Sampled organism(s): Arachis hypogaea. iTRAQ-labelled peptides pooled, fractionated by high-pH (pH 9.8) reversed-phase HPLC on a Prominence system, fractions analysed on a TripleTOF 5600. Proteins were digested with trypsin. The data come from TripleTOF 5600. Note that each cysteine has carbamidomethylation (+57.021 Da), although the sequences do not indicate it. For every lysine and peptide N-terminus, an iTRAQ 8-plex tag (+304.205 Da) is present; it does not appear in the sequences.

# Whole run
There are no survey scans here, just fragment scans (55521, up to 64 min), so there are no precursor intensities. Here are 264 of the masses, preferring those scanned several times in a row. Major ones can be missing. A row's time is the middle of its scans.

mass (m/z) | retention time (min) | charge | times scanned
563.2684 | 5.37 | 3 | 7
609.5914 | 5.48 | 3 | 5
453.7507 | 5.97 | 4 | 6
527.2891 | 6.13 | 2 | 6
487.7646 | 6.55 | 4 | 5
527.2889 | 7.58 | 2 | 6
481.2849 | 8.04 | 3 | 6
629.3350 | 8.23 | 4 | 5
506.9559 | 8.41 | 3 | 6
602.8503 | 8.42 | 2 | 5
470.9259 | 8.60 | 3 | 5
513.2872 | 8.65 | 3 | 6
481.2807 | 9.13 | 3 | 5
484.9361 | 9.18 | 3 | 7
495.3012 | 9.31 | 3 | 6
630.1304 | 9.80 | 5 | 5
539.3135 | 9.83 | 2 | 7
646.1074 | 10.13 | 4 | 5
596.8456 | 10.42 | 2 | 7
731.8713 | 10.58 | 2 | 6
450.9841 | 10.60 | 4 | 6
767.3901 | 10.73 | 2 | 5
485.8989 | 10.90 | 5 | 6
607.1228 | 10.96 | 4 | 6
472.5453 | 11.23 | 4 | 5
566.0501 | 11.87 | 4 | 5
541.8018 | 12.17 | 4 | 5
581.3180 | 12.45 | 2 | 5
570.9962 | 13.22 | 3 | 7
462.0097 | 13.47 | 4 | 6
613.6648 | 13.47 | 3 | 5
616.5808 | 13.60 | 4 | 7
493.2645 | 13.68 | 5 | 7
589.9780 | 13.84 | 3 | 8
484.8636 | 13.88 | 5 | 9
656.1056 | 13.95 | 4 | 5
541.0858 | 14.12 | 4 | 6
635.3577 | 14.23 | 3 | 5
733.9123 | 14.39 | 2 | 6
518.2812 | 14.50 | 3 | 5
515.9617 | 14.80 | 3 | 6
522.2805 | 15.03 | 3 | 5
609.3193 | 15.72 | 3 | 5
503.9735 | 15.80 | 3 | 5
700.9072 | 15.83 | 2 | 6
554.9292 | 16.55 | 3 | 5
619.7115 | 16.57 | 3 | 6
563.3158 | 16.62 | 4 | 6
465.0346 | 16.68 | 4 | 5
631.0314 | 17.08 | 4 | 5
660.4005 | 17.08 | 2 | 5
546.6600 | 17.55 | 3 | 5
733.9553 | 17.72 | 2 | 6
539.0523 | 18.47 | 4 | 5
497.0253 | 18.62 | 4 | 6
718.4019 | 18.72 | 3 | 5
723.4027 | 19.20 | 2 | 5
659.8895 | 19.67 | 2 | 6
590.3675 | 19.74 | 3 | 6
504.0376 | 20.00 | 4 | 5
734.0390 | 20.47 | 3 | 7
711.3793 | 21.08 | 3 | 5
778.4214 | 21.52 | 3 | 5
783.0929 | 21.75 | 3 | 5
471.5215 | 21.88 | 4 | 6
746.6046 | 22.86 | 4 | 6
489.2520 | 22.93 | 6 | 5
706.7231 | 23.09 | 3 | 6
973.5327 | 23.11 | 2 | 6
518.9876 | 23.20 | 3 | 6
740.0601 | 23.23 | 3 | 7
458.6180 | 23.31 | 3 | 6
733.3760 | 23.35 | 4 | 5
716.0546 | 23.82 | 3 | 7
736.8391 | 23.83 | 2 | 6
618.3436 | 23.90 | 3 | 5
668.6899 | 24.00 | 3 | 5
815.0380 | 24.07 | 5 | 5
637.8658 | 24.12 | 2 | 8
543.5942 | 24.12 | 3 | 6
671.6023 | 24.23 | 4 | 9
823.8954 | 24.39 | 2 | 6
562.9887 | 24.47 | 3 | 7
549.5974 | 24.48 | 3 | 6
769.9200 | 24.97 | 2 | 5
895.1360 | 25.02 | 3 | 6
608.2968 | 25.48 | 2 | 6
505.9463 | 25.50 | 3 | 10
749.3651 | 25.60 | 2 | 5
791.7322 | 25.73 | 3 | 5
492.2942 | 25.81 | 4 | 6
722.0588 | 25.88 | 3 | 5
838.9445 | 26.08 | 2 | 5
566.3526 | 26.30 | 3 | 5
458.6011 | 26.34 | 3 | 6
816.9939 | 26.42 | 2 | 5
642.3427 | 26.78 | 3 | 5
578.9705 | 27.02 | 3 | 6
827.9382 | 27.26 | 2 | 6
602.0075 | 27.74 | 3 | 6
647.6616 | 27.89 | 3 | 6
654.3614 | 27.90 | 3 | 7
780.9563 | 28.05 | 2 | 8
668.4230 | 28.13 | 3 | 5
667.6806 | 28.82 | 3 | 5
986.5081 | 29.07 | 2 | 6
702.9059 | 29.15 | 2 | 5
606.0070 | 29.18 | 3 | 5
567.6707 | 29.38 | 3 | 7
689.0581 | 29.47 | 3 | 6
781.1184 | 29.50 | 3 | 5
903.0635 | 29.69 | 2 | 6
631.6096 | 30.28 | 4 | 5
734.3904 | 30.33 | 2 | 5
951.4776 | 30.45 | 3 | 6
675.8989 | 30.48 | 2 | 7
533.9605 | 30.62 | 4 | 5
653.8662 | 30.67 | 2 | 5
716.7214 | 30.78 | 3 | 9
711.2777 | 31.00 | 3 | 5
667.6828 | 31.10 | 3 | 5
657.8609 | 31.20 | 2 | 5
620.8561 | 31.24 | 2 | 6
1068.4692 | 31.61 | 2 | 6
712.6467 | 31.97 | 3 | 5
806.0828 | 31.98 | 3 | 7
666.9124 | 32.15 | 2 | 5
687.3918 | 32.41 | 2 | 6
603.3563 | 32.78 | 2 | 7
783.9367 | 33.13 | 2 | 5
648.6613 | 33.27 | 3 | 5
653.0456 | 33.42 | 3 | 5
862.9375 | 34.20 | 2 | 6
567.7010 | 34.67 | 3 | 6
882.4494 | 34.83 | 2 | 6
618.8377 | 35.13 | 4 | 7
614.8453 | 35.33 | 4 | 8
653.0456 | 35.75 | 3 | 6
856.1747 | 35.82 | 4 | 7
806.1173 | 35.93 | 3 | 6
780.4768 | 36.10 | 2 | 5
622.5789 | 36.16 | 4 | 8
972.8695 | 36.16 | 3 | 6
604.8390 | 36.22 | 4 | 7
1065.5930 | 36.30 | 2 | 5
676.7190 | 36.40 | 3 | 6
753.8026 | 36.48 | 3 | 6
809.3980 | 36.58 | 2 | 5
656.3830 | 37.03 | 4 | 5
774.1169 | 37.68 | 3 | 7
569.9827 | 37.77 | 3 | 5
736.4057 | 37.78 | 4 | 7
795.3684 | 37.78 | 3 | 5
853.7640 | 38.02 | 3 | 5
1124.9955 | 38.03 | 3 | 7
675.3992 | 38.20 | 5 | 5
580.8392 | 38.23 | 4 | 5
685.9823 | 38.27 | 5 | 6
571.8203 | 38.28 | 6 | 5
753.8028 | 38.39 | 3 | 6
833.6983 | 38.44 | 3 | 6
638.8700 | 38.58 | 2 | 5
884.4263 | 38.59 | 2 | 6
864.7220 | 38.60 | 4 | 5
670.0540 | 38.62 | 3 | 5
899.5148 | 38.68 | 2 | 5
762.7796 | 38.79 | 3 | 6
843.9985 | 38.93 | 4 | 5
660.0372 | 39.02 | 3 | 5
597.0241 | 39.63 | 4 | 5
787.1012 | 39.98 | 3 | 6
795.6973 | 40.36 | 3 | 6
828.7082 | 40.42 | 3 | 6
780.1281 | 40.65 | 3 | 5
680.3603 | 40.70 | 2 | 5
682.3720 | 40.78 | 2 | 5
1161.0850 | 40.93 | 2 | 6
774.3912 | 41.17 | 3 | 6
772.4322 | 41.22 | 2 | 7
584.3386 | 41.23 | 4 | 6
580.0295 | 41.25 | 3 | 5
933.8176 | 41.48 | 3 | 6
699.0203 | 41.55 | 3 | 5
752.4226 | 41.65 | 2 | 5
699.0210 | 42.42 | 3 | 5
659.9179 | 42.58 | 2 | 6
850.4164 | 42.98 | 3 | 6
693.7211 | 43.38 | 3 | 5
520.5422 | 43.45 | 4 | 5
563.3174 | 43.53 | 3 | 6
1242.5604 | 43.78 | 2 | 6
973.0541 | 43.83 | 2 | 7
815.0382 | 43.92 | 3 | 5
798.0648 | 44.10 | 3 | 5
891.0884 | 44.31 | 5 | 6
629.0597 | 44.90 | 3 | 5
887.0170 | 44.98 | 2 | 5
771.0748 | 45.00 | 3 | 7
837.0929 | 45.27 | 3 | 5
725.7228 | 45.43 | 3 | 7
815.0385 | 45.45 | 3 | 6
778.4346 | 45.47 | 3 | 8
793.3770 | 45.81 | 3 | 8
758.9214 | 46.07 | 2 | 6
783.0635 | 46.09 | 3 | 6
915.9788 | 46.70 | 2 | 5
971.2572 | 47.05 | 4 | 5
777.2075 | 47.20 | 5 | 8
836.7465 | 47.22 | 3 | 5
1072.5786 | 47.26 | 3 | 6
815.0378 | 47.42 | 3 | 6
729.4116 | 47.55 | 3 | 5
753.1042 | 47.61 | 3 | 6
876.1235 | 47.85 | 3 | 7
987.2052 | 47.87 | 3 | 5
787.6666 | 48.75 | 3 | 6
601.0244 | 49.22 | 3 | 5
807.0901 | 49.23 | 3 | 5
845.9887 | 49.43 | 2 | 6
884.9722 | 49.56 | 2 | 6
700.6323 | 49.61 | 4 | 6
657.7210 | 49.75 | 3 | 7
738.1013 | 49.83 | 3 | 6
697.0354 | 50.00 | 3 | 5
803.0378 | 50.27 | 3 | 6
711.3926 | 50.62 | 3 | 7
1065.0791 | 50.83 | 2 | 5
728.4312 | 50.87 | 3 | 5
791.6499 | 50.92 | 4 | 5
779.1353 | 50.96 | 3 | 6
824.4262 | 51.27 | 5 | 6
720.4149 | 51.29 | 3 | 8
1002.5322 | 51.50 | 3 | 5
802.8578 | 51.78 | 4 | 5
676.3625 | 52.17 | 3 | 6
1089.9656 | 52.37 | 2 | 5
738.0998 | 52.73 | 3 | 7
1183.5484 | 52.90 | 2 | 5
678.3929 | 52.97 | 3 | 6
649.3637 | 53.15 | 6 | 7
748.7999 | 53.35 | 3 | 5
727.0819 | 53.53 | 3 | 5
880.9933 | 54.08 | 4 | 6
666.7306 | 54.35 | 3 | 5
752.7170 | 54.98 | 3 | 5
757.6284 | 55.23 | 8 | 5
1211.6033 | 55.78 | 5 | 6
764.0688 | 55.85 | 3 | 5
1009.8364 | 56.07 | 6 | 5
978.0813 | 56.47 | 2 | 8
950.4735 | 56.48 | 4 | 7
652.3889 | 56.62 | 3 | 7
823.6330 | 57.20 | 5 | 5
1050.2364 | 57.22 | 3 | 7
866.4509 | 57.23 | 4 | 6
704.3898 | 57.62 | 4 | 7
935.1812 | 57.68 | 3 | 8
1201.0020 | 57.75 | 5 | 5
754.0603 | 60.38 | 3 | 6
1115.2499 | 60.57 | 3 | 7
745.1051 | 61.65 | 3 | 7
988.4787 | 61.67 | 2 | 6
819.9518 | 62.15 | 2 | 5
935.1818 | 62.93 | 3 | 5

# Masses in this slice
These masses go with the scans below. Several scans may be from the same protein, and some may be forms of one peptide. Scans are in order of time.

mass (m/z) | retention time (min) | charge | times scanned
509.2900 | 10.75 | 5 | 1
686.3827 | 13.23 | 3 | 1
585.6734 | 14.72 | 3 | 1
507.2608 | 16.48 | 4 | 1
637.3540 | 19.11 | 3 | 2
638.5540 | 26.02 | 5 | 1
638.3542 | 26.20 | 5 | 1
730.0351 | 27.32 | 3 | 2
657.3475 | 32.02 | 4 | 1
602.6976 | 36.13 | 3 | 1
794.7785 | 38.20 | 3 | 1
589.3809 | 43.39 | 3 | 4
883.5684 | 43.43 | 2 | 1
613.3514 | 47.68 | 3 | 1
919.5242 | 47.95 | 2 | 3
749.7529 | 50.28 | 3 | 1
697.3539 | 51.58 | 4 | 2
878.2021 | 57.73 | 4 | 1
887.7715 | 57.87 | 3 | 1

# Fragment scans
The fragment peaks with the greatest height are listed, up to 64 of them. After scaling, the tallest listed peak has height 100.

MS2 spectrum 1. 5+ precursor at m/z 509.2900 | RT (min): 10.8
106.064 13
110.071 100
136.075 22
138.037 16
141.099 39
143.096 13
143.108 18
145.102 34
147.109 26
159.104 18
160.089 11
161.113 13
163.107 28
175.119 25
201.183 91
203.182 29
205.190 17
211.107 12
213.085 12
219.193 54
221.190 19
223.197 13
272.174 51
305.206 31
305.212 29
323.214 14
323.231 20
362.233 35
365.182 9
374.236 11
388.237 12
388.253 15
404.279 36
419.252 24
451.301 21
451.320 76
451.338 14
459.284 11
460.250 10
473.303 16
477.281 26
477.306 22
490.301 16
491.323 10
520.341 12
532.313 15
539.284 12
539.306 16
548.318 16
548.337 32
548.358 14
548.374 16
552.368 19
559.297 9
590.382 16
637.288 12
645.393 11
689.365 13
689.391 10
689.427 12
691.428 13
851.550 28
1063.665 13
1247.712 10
Fragment annotation: 305.212 [cleaved tag]; 419.252 [b1]; 451.320 [y1]; 491.323 [y2-NH3]; 532.313 [b4²⁺]; 689.391 [b7²⁺]; 851.550 [b2]
Best candidate: NKPDANEILTN[Deamidated]GASGK
Assignment confidence: 25%

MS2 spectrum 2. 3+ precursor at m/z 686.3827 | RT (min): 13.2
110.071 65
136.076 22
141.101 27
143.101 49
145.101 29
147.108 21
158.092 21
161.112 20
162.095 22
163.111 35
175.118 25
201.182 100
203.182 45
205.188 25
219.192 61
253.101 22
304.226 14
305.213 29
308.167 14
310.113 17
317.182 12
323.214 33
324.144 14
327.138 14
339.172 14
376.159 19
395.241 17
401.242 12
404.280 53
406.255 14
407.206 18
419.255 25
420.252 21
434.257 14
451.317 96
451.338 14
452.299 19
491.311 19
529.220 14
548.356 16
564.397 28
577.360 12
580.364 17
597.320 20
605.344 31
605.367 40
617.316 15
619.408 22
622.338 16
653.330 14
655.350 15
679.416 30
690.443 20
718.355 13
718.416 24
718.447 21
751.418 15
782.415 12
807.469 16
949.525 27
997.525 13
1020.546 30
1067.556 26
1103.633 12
Fragment annotation: 305.213 [cleaved tag]; 395.241 [y4-H2O²⁺]; 404.280 [b1]; 451.317 [y1]; 491.311 [b2]; 564.397 [y2]; 577.360 [a3]; 605.367 [b3]; 679.416 [y3]; 690.443 [a4]; 718.447 [b4]; 949.525 [b7]; 1020.546 [b8]
Best candidate: VSNISSGATEQDLK
Assignment confidence: 99%

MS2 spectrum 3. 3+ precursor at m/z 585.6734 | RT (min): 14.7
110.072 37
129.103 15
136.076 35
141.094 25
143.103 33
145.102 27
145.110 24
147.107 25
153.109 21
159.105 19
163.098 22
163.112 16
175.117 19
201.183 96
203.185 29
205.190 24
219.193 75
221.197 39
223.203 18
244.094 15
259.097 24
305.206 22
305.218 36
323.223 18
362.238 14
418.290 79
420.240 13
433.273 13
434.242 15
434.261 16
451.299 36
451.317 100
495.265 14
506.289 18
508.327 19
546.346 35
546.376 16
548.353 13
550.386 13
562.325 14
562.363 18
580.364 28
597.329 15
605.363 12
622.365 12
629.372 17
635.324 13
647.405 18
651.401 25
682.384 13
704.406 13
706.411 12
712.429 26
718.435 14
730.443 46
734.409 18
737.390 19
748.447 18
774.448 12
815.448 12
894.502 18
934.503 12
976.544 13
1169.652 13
Fragment annotation: 418.290 [b1]; 451.317 [y1]; 546.346 [b2]; 580.364 [y2]; 647.405 [b3]; 651.401 [y3]; 730.443 [b4-H2O]; 748.447 [b4]; 976.544 [b6]
Best candidate: LQTTIDQAEK
Assignment confidence: 99%

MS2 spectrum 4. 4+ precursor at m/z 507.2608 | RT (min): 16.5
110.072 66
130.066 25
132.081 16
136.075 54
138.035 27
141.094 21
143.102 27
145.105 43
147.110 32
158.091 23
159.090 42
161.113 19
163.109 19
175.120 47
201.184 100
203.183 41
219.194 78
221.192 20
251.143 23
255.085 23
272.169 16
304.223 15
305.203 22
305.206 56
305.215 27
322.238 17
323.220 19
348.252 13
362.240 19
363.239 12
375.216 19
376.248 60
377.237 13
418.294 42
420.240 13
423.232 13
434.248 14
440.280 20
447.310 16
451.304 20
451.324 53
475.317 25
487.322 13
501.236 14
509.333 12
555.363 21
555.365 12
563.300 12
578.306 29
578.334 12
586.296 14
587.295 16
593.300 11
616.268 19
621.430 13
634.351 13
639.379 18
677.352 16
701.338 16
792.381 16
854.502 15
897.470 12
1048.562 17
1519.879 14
Fragment annotation: 158.091 [y1-NH3]; 159.090 [imm. W]; 175.120 [y1]; 272.169 [y2]; 348.252 [a1]; 376.248 [b1]; 501.236 [y4]; 616.268 [y5]; 677.352 [b3]; 792.381 [b4]; 1048.562 [y6]
Best candidate: AWDDWKDDNPR
Assignment confidence: 99%

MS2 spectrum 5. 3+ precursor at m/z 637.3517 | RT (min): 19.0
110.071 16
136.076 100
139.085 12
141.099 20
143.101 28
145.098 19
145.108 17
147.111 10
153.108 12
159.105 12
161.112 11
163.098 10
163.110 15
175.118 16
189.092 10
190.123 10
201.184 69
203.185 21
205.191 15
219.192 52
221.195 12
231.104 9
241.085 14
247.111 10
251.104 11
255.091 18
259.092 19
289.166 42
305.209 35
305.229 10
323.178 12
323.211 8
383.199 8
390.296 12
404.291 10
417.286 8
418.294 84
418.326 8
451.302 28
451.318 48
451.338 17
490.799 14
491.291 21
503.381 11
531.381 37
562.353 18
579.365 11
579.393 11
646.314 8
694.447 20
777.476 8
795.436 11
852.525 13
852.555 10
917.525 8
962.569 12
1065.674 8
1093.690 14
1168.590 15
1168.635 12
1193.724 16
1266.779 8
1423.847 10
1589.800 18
Fragment annotation: 136.076 [imm. Y]; 305.209 [cleaved tag]; 390.296 [a1]; 418.294 [b1]; 451.318 [y1]; 503.381 [a2]; 531.381 [b2]; 562.353 [y2-NH3]; 579.365 [y2]; 694.447 [b3]; 777.476 [b4-H2O]; 1168.590 [b7]
Best candidate: LIYTEEDYQK
Assignment confidence: 99%

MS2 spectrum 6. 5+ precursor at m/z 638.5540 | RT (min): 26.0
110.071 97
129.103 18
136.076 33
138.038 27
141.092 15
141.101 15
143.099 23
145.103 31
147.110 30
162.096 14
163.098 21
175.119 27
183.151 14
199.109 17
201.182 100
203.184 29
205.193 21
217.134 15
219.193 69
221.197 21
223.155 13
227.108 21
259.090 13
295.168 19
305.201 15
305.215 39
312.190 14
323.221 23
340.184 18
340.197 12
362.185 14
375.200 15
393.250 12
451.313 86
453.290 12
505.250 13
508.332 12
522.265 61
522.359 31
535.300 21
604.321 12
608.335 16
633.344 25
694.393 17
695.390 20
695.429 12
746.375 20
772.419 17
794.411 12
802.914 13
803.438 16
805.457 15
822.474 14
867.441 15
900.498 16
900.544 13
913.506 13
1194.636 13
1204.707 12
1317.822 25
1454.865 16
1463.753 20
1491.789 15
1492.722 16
Fragment annotation: 110.071 [imm. H]; 340.184 [int PEL]; 451.313 [y1]; 535.300 [b2]; 633.344 [b8²⁺]; 746.375 [b10²⁺]; 794.411 [b4]; 802.914 [b11²⁺]; 867.441 [b12²⁺]; 913.506 [y13²⁺]; 1194.636 [b7]; 1204.707 [y8]; 1317.822 [y9]; 1454.865 [y10]
Best candidate: TECVRPFAPELEHICGRPLGLK isolated at M+1
Assignment confidence: 99%

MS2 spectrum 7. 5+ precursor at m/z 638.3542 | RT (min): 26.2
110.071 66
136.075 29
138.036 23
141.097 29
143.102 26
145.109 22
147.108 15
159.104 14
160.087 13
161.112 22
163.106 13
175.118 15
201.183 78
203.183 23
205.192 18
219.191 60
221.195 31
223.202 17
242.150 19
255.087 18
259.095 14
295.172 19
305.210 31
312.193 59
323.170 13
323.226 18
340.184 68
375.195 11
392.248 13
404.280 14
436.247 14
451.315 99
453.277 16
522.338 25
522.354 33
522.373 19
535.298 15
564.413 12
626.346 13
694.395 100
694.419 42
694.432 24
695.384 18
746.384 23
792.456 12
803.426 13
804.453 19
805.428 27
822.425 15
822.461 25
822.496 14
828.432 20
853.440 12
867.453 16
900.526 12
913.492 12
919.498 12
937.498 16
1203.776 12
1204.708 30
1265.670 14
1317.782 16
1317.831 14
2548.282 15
Fragment annotation: 110.071 [imm. H]; 451.315 [y1]; 535.298 [b2]; 564.413 [y2]; 746.384 [b10²⁺]; 792.456 [y11²⁺]; 867.453 [b12²⁺]; 1204.708 [y8]; 1265.670 [b8]; 1317.782 [y9]
Best candidate: TECVRPFAPELEHICGRPLGLK
Assignment confidence: 90%

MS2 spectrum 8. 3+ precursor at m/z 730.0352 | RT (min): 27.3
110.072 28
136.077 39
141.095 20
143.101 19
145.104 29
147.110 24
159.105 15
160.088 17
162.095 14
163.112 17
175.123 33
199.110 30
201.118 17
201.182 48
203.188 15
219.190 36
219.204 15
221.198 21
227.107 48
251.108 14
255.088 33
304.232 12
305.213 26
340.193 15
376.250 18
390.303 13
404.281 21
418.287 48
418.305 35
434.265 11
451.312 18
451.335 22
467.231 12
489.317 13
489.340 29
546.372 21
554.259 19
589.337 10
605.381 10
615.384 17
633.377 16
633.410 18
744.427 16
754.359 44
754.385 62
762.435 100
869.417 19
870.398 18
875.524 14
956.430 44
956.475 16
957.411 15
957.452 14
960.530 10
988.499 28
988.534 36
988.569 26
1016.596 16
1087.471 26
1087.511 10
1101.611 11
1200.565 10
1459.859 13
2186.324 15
Fragment annotation: 136.077 [imm. Y]; 175.123 [y1]; 305.213 [cleaved tag]; 390.303 [a1]; 418.305 [b1]; 467.231 [y3]; 489.340 [b2]; 554.259 [y4]; 615.384 [b4-H2O]; 633.377 [b4]; 744.427 [b5-H2O]; 754.385 [y6]; 762.435 [b5]; 869.417 [y7]; 956.430 [y8]; 988.534 [b7]; 1087.471 [y9]; 1101.611 [b8]; 1200.565 [y10]
Best candidate: LAGSEPELMSN[Deamidated]SLSYER
Assignment confidence: 99%

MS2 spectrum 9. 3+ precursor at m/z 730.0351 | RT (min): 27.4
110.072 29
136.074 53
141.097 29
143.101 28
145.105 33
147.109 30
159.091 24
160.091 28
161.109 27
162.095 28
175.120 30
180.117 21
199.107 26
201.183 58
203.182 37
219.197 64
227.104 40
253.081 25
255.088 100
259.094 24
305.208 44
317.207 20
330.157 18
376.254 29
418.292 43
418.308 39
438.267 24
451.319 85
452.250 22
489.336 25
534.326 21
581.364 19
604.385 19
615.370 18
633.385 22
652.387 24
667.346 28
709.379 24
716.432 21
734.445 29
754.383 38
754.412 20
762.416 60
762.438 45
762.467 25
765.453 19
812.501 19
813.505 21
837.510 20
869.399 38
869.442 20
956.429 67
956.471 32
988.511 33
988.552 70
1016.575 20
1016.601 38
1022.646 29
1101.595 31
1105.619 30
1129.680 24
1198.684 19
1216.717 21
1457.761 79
The same precursor as scan 8 and at about the same time. Shared peaks include scan 8's b2, b4, b5, b8, y1, y6, y7 and y8.
Fragment annotation: 136.074 [imm. Y]; 175.120 [y1]; 418.292 [b1]; 489.336 [b2]; 615.370 [b4-H2O]; 633.385 [b4]; 667.346 [y5]; 754.383 [y6]; 762.438 [b5]; 869.399 [y7]; 956.429 [y8]; 988.511 [b7]; 1101.595 [b8]
Best candidate: LAGSEPELMSN[Deamidated]SLSYER
Assignment confidence: 90%

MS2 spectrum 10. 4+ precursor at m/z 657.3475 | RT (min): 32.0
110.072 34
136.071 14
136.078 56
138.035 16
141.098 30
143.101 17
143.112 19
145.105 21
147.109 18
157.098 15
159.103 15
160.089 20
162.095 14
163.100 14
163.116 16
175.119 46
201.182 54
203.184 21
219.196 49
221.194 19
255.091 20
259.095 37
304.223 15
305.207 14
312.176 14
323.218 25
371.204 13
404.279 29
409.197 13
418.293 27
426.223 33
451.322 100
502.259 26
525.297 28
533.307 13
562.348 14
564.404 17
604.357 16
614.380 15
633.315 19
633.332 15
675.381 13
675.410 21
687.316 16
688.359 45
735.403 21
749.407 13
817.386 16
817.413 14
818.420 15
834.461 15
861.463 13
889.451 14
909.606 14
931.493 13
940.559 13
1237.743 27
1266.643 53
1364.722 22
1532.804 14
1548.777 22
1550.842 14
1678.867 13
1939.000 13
Fragment annotation: 110.072 [imm. H]; 136.078 [imm. Y]; 175.119 [y1]; 404.279 [b1]; 409.197 [y6²⁺]; 426.223 [y3]; 525.297 [y4]; 633.332 [b9²⁺]; 688.359 [y5]; 817.386 [y6]; 1364.722 [b10]; 1548.777 [b12]; 1678.867 [b13-NH3]
Best candidate: VGSADRYPDVPSFLEYVHNR isolated at M+1
Assignment confidence: 80%

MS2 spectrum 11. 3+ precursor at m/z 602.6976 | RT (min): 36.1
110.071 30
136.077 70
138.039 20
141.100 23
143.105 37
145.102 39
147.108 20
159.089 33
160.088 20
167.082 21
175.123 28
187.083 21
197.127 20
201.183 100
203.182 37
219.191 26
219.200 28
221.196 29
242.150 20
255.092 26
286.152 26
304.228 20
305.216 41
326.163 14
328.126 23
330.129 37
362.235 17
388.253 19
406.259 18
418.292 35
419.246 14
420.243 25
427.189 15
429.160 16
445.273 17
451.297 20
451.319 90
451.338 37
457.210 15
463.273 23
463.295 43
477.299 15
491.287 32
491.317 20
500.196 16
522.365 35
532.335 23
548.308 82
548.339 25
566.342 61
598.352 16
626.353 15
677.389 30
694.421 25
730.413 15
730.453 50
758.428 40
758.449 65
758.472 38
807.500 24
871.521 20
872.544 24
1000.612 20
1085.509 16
Fragment annotation: 159.089 [imm. W]; 451.319 [y1]; 463.295 [a1]; 491.287 [b1]; 548.308 [b2]; 548.339 [y2-H2O]; 566.342 [y2]; 677.389 [y3-NH3]; 730.453 [a4]; 758.449 [b4]; 807.500 [y4]; 871.521 [b5]
Best candidate: WGPLLQLQDK
Assignment confidence: 99%

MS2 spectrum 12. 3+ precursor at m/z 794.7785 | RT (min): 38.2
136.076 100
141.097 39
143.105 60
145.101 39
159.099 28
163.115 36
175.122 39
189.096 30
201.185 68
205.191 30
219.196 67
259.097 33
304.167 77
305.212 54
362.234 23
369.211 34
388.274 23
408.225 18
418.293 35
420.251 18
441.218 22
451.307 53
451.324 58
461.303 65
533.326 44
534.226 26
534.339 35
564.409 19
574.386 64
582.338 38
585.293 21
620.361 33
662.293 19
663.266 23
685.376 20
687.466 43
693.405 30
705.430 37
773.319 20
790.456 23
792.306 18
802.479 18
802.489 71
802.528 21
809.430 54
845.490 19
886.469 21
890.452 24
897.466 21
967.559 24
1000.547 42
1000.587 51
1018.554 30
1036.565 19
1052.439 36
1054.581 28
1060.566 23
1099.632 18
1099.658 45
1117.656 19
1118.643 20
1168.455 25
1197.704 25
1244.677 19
Fragment annotation: 305.212 [cleaved tag]; 362.234 [b1]; 451.324 [y1]; 461.303 [b2]; 574.386 [b3]; 687.466 [b4]; 802.489 [b5]; 809.430 [y5]; 1000.547 [b7-H2O]; 1018.554 [b7]; 1099.632 [b8-H2O]; 1117.656 [b8]
Best candidate: GVILDESVLLTEGGEDK
Assignment confidence: 99%

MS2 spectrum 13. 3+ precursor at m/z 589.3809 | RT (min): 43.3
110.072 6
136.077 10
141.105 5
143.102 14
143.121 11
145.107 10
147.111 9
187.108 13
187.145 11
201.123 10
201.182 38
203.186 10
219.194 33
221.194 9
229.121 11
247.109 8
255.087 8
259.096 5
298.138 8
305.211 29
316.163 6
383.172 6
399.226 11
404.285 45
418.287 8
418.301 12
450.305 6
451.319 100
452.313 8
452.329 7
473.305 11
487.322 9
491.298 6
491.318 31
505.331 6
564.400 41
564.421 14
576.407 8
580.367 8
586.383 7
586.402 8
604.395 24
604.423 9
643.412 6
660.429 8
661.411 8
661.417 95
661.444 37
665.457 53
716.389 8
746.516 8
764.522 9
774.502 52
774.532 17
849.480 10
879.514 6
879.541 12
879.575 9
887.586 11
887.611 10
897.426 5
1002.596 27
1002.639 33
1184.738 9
Fragment annotation: 201.123 [int SI]; 305.211 [cleaved tag]; 399.226 [int GILD]; 404.285 [b1]; 451.319 [y1]; 473.305 [b2-H2O]; 491.318 [b2]; 564.400 [y2]; 576.407 [a3]; 586.383 [b3-H2O]; 604.395 [b3]; 643.412 [b4-H2O]; 661.417 [b4]; 665.457 [y3]; 746.516 [y4-H2O]; 764.522 [y4]; 774.502 [b5]; 879.541 [y5]; 887.586 [b6]; 1002.596 [b7]; 1184.738 [b9-H2O]
Best candidate: VSIGILDVTLK
Assignment confidence: 99%

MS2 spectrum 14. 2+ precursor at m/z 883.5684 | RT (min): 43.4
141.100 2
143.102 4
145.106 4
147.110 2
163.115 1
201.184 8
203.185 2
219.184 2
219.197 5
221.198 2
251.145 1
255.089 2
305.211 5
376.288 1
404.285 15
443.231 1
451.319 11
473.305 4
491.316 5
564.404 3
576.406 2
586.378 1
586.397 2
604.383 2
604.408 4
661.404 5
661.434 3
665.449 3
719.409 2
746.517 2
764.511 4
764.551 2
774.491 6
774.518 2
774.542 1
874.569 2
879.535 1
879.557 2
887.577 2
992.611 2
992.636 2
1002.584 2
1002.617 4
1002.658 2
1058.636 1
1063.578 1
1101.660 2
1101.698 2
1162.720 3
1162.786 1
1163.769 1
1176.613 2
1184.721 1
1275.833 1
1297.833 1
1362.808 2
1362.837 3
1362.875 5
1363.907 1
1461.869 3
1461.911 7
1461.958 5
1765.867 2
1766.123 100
Same neutral mass as scan 13, at another charge and at about the same time. Recurring here: that scan's b5, b6, b7, y1, y2, y3, y4 and y5.
Fragment annotation: 305.211 [cleaved tag]; 376.288 [a1]; 404.285 [b1]; 451.319 [y1]; 473.305 [b2-H2O]; 491.316 [b2]; 564.404 [y2]; 576.406 [a3]; 586.378 [b3-H2O]; 604.408 [b3]; 665.449 [y3]; 746.517 [y4-H2O]; 764.511 [y4]; 774.491 [b5]; 874.569 [precursor-H2O²⁺]; 879.535 [y5]; 887.577 [b6]; 992.636 [y6]; 1002.617 [b7]; 1101.698 [b8]; 1162.720 [y8]; 1184.721 [b9-H2O]; 1275.833 [y9]; 1362.837 [y10]; 1766.123 [precursor]
Best candidate: VSIGILDVTLK
Assignment confidence: 99%

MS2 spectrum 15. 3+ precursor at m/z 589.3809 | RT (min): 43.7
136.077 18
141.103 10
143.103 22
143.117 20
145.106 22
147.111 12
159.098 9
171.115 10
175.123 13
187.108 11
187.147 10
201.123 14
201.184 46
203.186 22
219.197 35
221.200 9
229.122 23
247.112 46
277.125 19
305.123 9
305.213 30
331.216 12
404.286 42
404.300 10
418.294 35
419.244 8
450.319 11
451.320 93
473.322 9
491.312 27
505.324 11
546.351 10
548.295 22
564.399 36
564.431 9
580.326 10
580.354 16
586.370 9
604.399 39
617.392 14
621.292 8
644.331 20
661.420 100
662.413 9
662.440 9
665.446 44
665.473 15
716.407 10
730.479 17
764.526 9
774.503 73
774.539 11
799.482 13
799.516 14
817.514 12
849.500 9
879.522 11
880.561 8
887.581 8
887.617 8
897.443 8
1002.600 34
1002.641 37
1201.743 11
Same precursor as scan 13 and at about the same time. The peaks in common include that scan's b4, b5, b6, b7, y1, y2, y3 and y4.
Fragment annotation: 305.213 [cleaved tag]; 404.286 [b1]; 451.320 [y1]; 491.312 [b2]; 564.399 [y2]; 604.399 [b3]; 661.420 [b4]; 665.446 [y3]; 764.526 [y4]; 774.503 [b5]; 887.581 [b6]; 1002.600 [b7]
Best candidate: VSIGILDVTLK
Assignment confidence: 99%

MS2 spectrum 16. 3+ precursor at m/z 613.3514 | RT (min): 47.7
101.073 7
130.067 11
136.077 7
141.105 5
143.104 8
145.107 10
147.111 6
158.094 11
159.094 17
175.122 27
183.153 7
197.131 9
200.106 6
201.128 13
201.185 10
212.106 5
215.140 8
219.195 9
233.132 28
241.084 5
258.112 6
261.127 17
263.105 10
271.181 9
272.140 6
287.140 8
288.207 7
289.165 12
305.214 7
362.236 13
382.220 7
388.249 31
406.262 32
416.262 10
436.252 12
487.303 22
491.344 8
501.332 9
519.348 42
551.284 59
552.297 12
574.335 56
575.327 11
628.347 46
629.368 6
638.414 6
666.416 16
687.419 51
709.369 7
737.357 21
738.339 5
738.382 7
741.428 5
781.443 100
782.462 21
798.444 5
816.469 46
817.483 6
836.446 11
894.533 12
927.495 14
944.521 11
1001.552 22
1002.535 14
Fragment annotation: 158.094 [y1-NH3]; 175.122 [y1]; 200.106 [int AQ]; 258.112 [int QE]; 263.105 [int FD]; 271.181 [y2-NH3]; 288.207 [y2]; 305.214 [cleaved tag]; 406.262 [b1]; 416.262 [y3]; 487.303 [y4]; 491.344 [a2]; 501.332 [b2-H2O]; 519.348 [b2]; 574.335 [y5]; 638.414 [a3]; 666.416 [b3]; 687.419 [y6]; 781.443 [b4]; 798.444 [y7-H2O]; 816.469 [y7]; 894.533 [b5]; 927.495 [y8-NH3]; 944.521 [y8]
Best candidate: TLFDLQEISAQIR
Assignment confidence: 99%

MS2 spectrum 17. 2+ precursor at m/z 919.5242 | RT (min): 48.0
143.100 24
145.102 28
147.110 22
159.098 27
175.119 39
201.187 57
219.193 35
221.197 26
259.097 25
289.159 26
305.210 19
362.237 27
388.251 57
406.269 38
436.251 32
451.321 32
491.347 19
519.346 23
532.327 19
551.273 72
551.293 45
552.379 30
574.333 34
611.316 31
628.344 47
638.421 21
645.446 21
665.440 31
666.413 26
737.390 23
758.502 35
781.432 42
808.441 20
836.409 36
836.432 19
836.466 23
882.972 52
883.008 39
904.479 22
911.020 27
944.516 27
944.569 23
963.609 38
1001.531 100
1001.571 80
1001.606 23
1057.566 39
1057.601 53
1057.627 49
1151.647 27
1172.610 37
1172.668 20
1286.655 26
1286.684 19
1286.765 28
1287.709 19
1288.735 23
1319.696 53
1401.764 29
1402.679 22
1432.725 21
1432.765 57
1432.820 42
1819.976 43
Same neutral mass as scan 16, at another charge and at about the same time. Recurring here: scan 16's b2, b3, b4, y1, y5 and y8.
Fragment annotation: 175.119 [y1]; 305.210 [cleaved tag]; 491.347 [a2]; 519.346 [b2]; 574.333 [y5]; 638.421 [a3]; 666.413 [b3]; 781.432 [b4]; 911.020 [precursor-NH3²⁺]; 944.516 [y8]; 1057.601 [y9]; 1172.610 [y10]; 1319.696 [y11]; 1432.765 [y12]
Best candidate: TLFDLQEISAQIR
Assignment confidence: 99%

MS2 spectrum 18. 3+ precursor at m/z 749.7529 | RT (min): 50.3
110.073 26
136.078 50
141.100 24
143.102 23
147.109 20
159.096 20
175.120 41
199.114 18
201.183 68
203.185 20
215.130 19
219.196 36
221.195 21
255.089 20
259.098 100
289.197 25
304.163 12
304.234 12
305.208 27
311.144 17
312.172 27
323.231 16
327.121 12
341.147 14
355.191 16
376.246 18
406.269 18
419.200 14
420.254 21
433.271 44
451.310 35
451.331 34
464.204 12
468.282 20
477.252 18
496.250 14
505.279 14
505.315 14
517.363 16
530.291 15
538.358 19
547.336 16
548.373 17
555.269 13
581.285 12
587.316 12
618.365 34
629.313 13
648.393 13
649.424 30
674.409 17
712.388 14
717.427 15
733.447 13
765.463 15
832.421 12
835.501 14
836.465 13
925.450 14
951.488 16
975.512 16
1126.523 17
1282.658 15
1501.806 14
Fragment annotation: -
Best candidate: not identified

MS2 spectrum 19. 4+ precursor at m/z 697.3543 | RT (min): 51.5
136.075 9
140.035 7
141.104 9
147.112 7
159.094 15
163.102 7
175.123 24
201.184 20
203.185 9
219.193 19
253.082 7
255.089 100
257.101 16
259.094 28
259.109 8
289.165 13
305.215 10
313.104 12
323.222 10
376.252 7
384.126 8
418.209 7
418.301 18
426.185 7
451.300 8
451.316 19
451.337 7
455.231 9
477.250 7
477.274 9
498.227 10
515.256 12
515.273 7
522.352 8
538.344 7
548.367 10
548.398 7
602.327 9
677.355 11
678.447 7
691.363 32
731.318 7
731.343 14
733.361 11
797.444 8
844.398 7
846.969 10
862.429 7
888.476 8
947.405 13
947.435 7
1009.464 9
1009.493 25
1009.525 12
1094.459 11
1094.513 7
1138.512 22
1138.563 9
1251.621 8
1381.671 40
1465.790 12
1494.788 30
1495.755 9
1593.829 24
Fragment annotation: 289.165 [y2]; 418.209 [y3]; 455.231 [b5²⁺]; 498.227 [y4-NH3]; 515.256 [y4]; 731.343 [y6]; 846.969 [b12²⁺]; 947.405 [y8]; 1094.459 [y9]; 1381.671 [b9]; 1494.788 [b10]; 1593.829 [b11]
Best candidate: GDFRELETEIVVFSESEPENR
Assignment confidence: 99%

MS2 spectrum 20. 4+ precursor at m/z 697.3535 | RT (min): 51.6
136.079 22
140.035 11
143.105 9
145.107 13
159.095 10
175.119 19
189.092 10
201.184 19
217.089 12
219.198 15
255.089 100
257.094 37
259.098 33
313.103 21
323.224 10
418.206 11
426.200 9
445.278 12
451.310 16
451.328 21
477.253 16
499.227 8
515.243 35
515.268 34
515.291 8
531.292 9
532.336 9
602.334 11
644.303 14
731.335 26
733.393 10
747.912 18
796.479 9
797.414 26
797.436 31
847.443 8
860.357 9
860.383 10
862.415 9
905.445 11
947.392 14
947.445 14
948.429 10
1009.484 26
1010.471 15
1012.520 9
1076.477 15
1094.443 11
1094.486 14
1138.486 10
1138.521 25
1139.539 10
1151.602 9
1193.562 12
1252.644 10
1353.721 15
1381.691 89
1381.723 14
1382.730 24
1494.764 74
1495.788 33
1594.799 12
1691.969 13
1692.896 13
The same precursor as scan 19 and at about the same time. The peaks in common include scan 19's b9, b10, y3, y6 and y8.
Fragment annotation: 175.119 [y1]; 418.206 [y3]; 477.253 [b2]; 644.303 [y5]; 731.335 [y6]; 797.436 [b11²⁺]; 860.383 [y7]; 947.392 [y8]; 1076.477 [y9-H2O]; 1094.486 [y9]; 1151.602 [b7]; 1193.562 [y10]; 1252.644 [b8]; 1381.691 [b9]; 1494.764 [b10]; 1692.896 [b12]
Best candidate: GDFRELETEIVVFSESEPENR
Assignment confidence: 99%

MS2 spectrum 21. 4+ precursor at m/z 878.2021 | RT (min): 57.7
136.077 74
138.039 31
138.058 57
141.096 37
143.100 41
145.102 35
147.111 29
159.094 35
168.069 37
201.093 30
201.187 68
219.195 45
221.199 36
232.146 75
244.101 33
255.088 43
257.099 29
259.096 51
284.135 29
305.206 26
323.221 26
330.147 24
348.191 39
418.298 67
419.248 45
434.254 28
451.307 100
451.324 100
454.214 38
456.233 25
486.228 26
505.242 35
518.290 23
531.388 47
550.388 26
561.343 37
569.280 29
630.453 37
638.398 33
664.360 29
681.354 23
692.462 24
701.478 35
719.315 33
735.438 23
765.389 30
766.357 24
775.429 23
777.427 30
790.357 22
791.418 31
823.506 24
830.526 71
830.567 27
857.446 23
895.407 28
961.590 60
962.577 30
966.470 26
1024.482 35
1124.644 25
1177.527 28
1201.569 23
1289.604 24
Fragment annotation: 136.077 [imm. Y]; 159.094 [imm. W]; 232.146 [y2]; 330.147 [y3-NH3]; 418.298 [b1]; 531.388 [b2]; 630.453 [b3]; 701.478 [b4]; 830.526 [b5]; 961.590 [b6]; 1124.644 [b7]; 1289.604 [y13]
Best candidate: LLVAEMYVQGWDYPLHLGVTEAGEGEDGR isolated at M+1
Assignment confidence: 85%

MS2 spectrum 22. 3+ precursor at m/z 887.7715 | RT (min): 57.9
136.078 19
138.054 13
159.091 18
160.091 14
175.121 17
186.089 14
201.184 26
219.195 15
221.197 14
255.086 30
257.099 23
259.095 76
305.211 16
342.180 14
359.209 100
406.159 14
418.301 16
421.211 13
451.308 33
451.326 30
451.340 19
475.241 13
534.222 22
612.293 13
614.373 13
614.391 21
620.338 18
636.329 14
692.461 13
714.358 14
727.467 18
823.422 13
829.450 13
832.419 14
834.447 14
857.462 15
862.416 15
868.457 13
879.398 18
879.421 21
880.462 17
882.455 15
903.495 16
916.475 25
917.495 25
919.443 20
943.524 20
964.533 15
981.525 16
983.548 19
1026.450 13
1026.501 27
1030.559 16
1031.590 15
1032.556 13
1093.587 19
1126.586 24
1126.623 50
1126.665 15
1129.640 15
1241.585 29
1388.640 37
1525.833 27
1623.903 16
Fragment annotation: 159.091 [imm. W]; 175.121 [y1]; 342.180 [y3-NH3]; 359.209 [y3]; 636.329 [b3]; 829.450 [y7]; 879.421 [b5]; 916.475 [y8]; 1026.501 [b6]; 1126.623 [y10]; 1241.585 [b8]; 1388.640 [b9]
Best candidate: ESDWGFTNFM[Oxidation]PLSELLDPSR
Assignment confidence: 90%

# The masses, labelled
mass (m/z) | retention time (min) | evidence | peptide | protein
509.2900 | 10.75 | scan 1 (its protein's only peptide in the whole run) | NKPDANEILTN[Deamidated]GASGK (only a guess) | MBD domain-containing protein (A0A445D642), if the peptide is right (rests on one peptide)
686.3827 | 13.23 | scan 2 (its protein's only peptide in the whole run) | VSNISSGATEQDLK | RRM domain-containing protein (A0A445E2B4) (rests on one peptide)
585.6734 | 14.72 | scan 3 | LQTTIDQAEK | Uncharacterized protein (A0A444Y998)
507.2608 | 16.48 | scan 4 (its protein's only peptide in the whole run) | AWDDWKDDNPR | PP2A regulatory subunit TAP46 (A0A445BSB9) (rests on one peptide)
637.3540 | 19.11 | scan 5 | LIYTEEDYQK | a variant or close relative of 4-hydroxy-3-methylbut-2-en-1-yl diphosphate synthase (ferredoxin), chloroplastic (A0A444Y7V9)
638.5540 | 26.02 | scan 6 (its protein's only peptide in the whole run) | TECVRPFAPELEHICGRPLGLK isolated at M+1 | Strictosidine synthase conserved region domain-containing protein (A0A444YHW0) (rests on one peptide)
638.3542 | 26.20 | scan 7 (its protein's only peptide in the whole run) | TECVRPFAPELEHICGRPLGLK | Strictosidine synthase conserved region domain-containing protein (A0A444YHW0) (rests on one peptide)
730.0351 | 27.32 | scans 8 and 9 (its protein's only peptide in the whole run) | LAGSEPELMSN[Deamidated]SLSYER | MBD domain-containing protein (A0A445D642) (rests on one peptide)
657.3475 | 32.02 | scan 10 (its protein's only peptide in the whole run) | VGSADRYPDVPSFLEYVHNR isolated at M+1 (uncertain) | Glycerol-3-phosphate acyltransferase RAM2 (A0A444XR76), if the peptide is right (rests on one peptide)
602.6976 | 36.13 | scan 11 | WGPLLQLQDK | Uncharacterized protein (A0A444Y998)
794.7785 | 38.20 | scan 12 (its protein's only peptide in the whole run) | GVILDESVLLTEGGEDK | Uncharacterized protein (A0A444ZVZ3) (rests on one peptide)
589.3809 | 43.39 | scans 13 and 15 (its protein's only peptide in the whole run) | VSIGILDVTLK | Peptidyl-prolyl cis-trans isomerase (A0A445BCM2) (rests on one peptide)
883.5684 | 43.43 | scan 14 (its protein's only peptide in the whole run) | VSIGILDVTLK | Peptidyl-prolyl cis-trans isomerase (A0A445BCM2) (rests on one peptide)
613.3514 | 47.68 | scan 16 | TLFDLQEISAQIR | 4-hydroxy-3-methylbut-2-en-1-yl diphosphate synthase (ferredoxin), chloroplastic (A0A444Y7V9)
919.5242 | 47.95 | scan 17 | TLFDLQEISAQIR | 4-hydroxy-3-methylbut-2-en-1-yl diphosphate synthase (ferredoxin), chloroplastic (A0A444Y7V9)
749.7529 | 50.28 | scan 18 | unknown | -
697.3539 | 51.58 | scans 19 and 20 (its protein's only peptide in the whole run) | GDFRELETEIVVFSESEPENR | Dipeptidylpeptidase IV N-terminal domain-containing protein (A0A445ECF9) (rests on one peptide)
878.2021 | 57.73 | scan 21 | LLVAEMYVQGWDYPLHLGVTEAGEGEDGR isolated at M+1 | 4-hydroxy-3-methylbut-2-en-1-yl diphosphate synthase (ferredoxin), chloroplastic (A0A444Y7V9)
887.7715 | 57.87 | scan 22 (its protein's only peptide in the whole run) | ESDWGFTNFM[Oxidation]PLSELLDPSR | Glycerol-3-phosphate acyltransferase RAM2 (A0A444XR76) (rests on one peptide)

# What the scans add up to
- Scans 3 and 11: 2 peptides of Uncharacterized protein (Ahy_B07g086242, A0A444Y998). These scans cover residues 126-145 of its 231 residues.
- Scans 5, 16, 17 and 21: 3 peptides of 4-hydroxy-3-methylbut-2-en-1-yl diphosphate synthase (ferredoxin), chloroplastic (Ahy_B08g094093, A0A444Y7V9) or of its close relatives.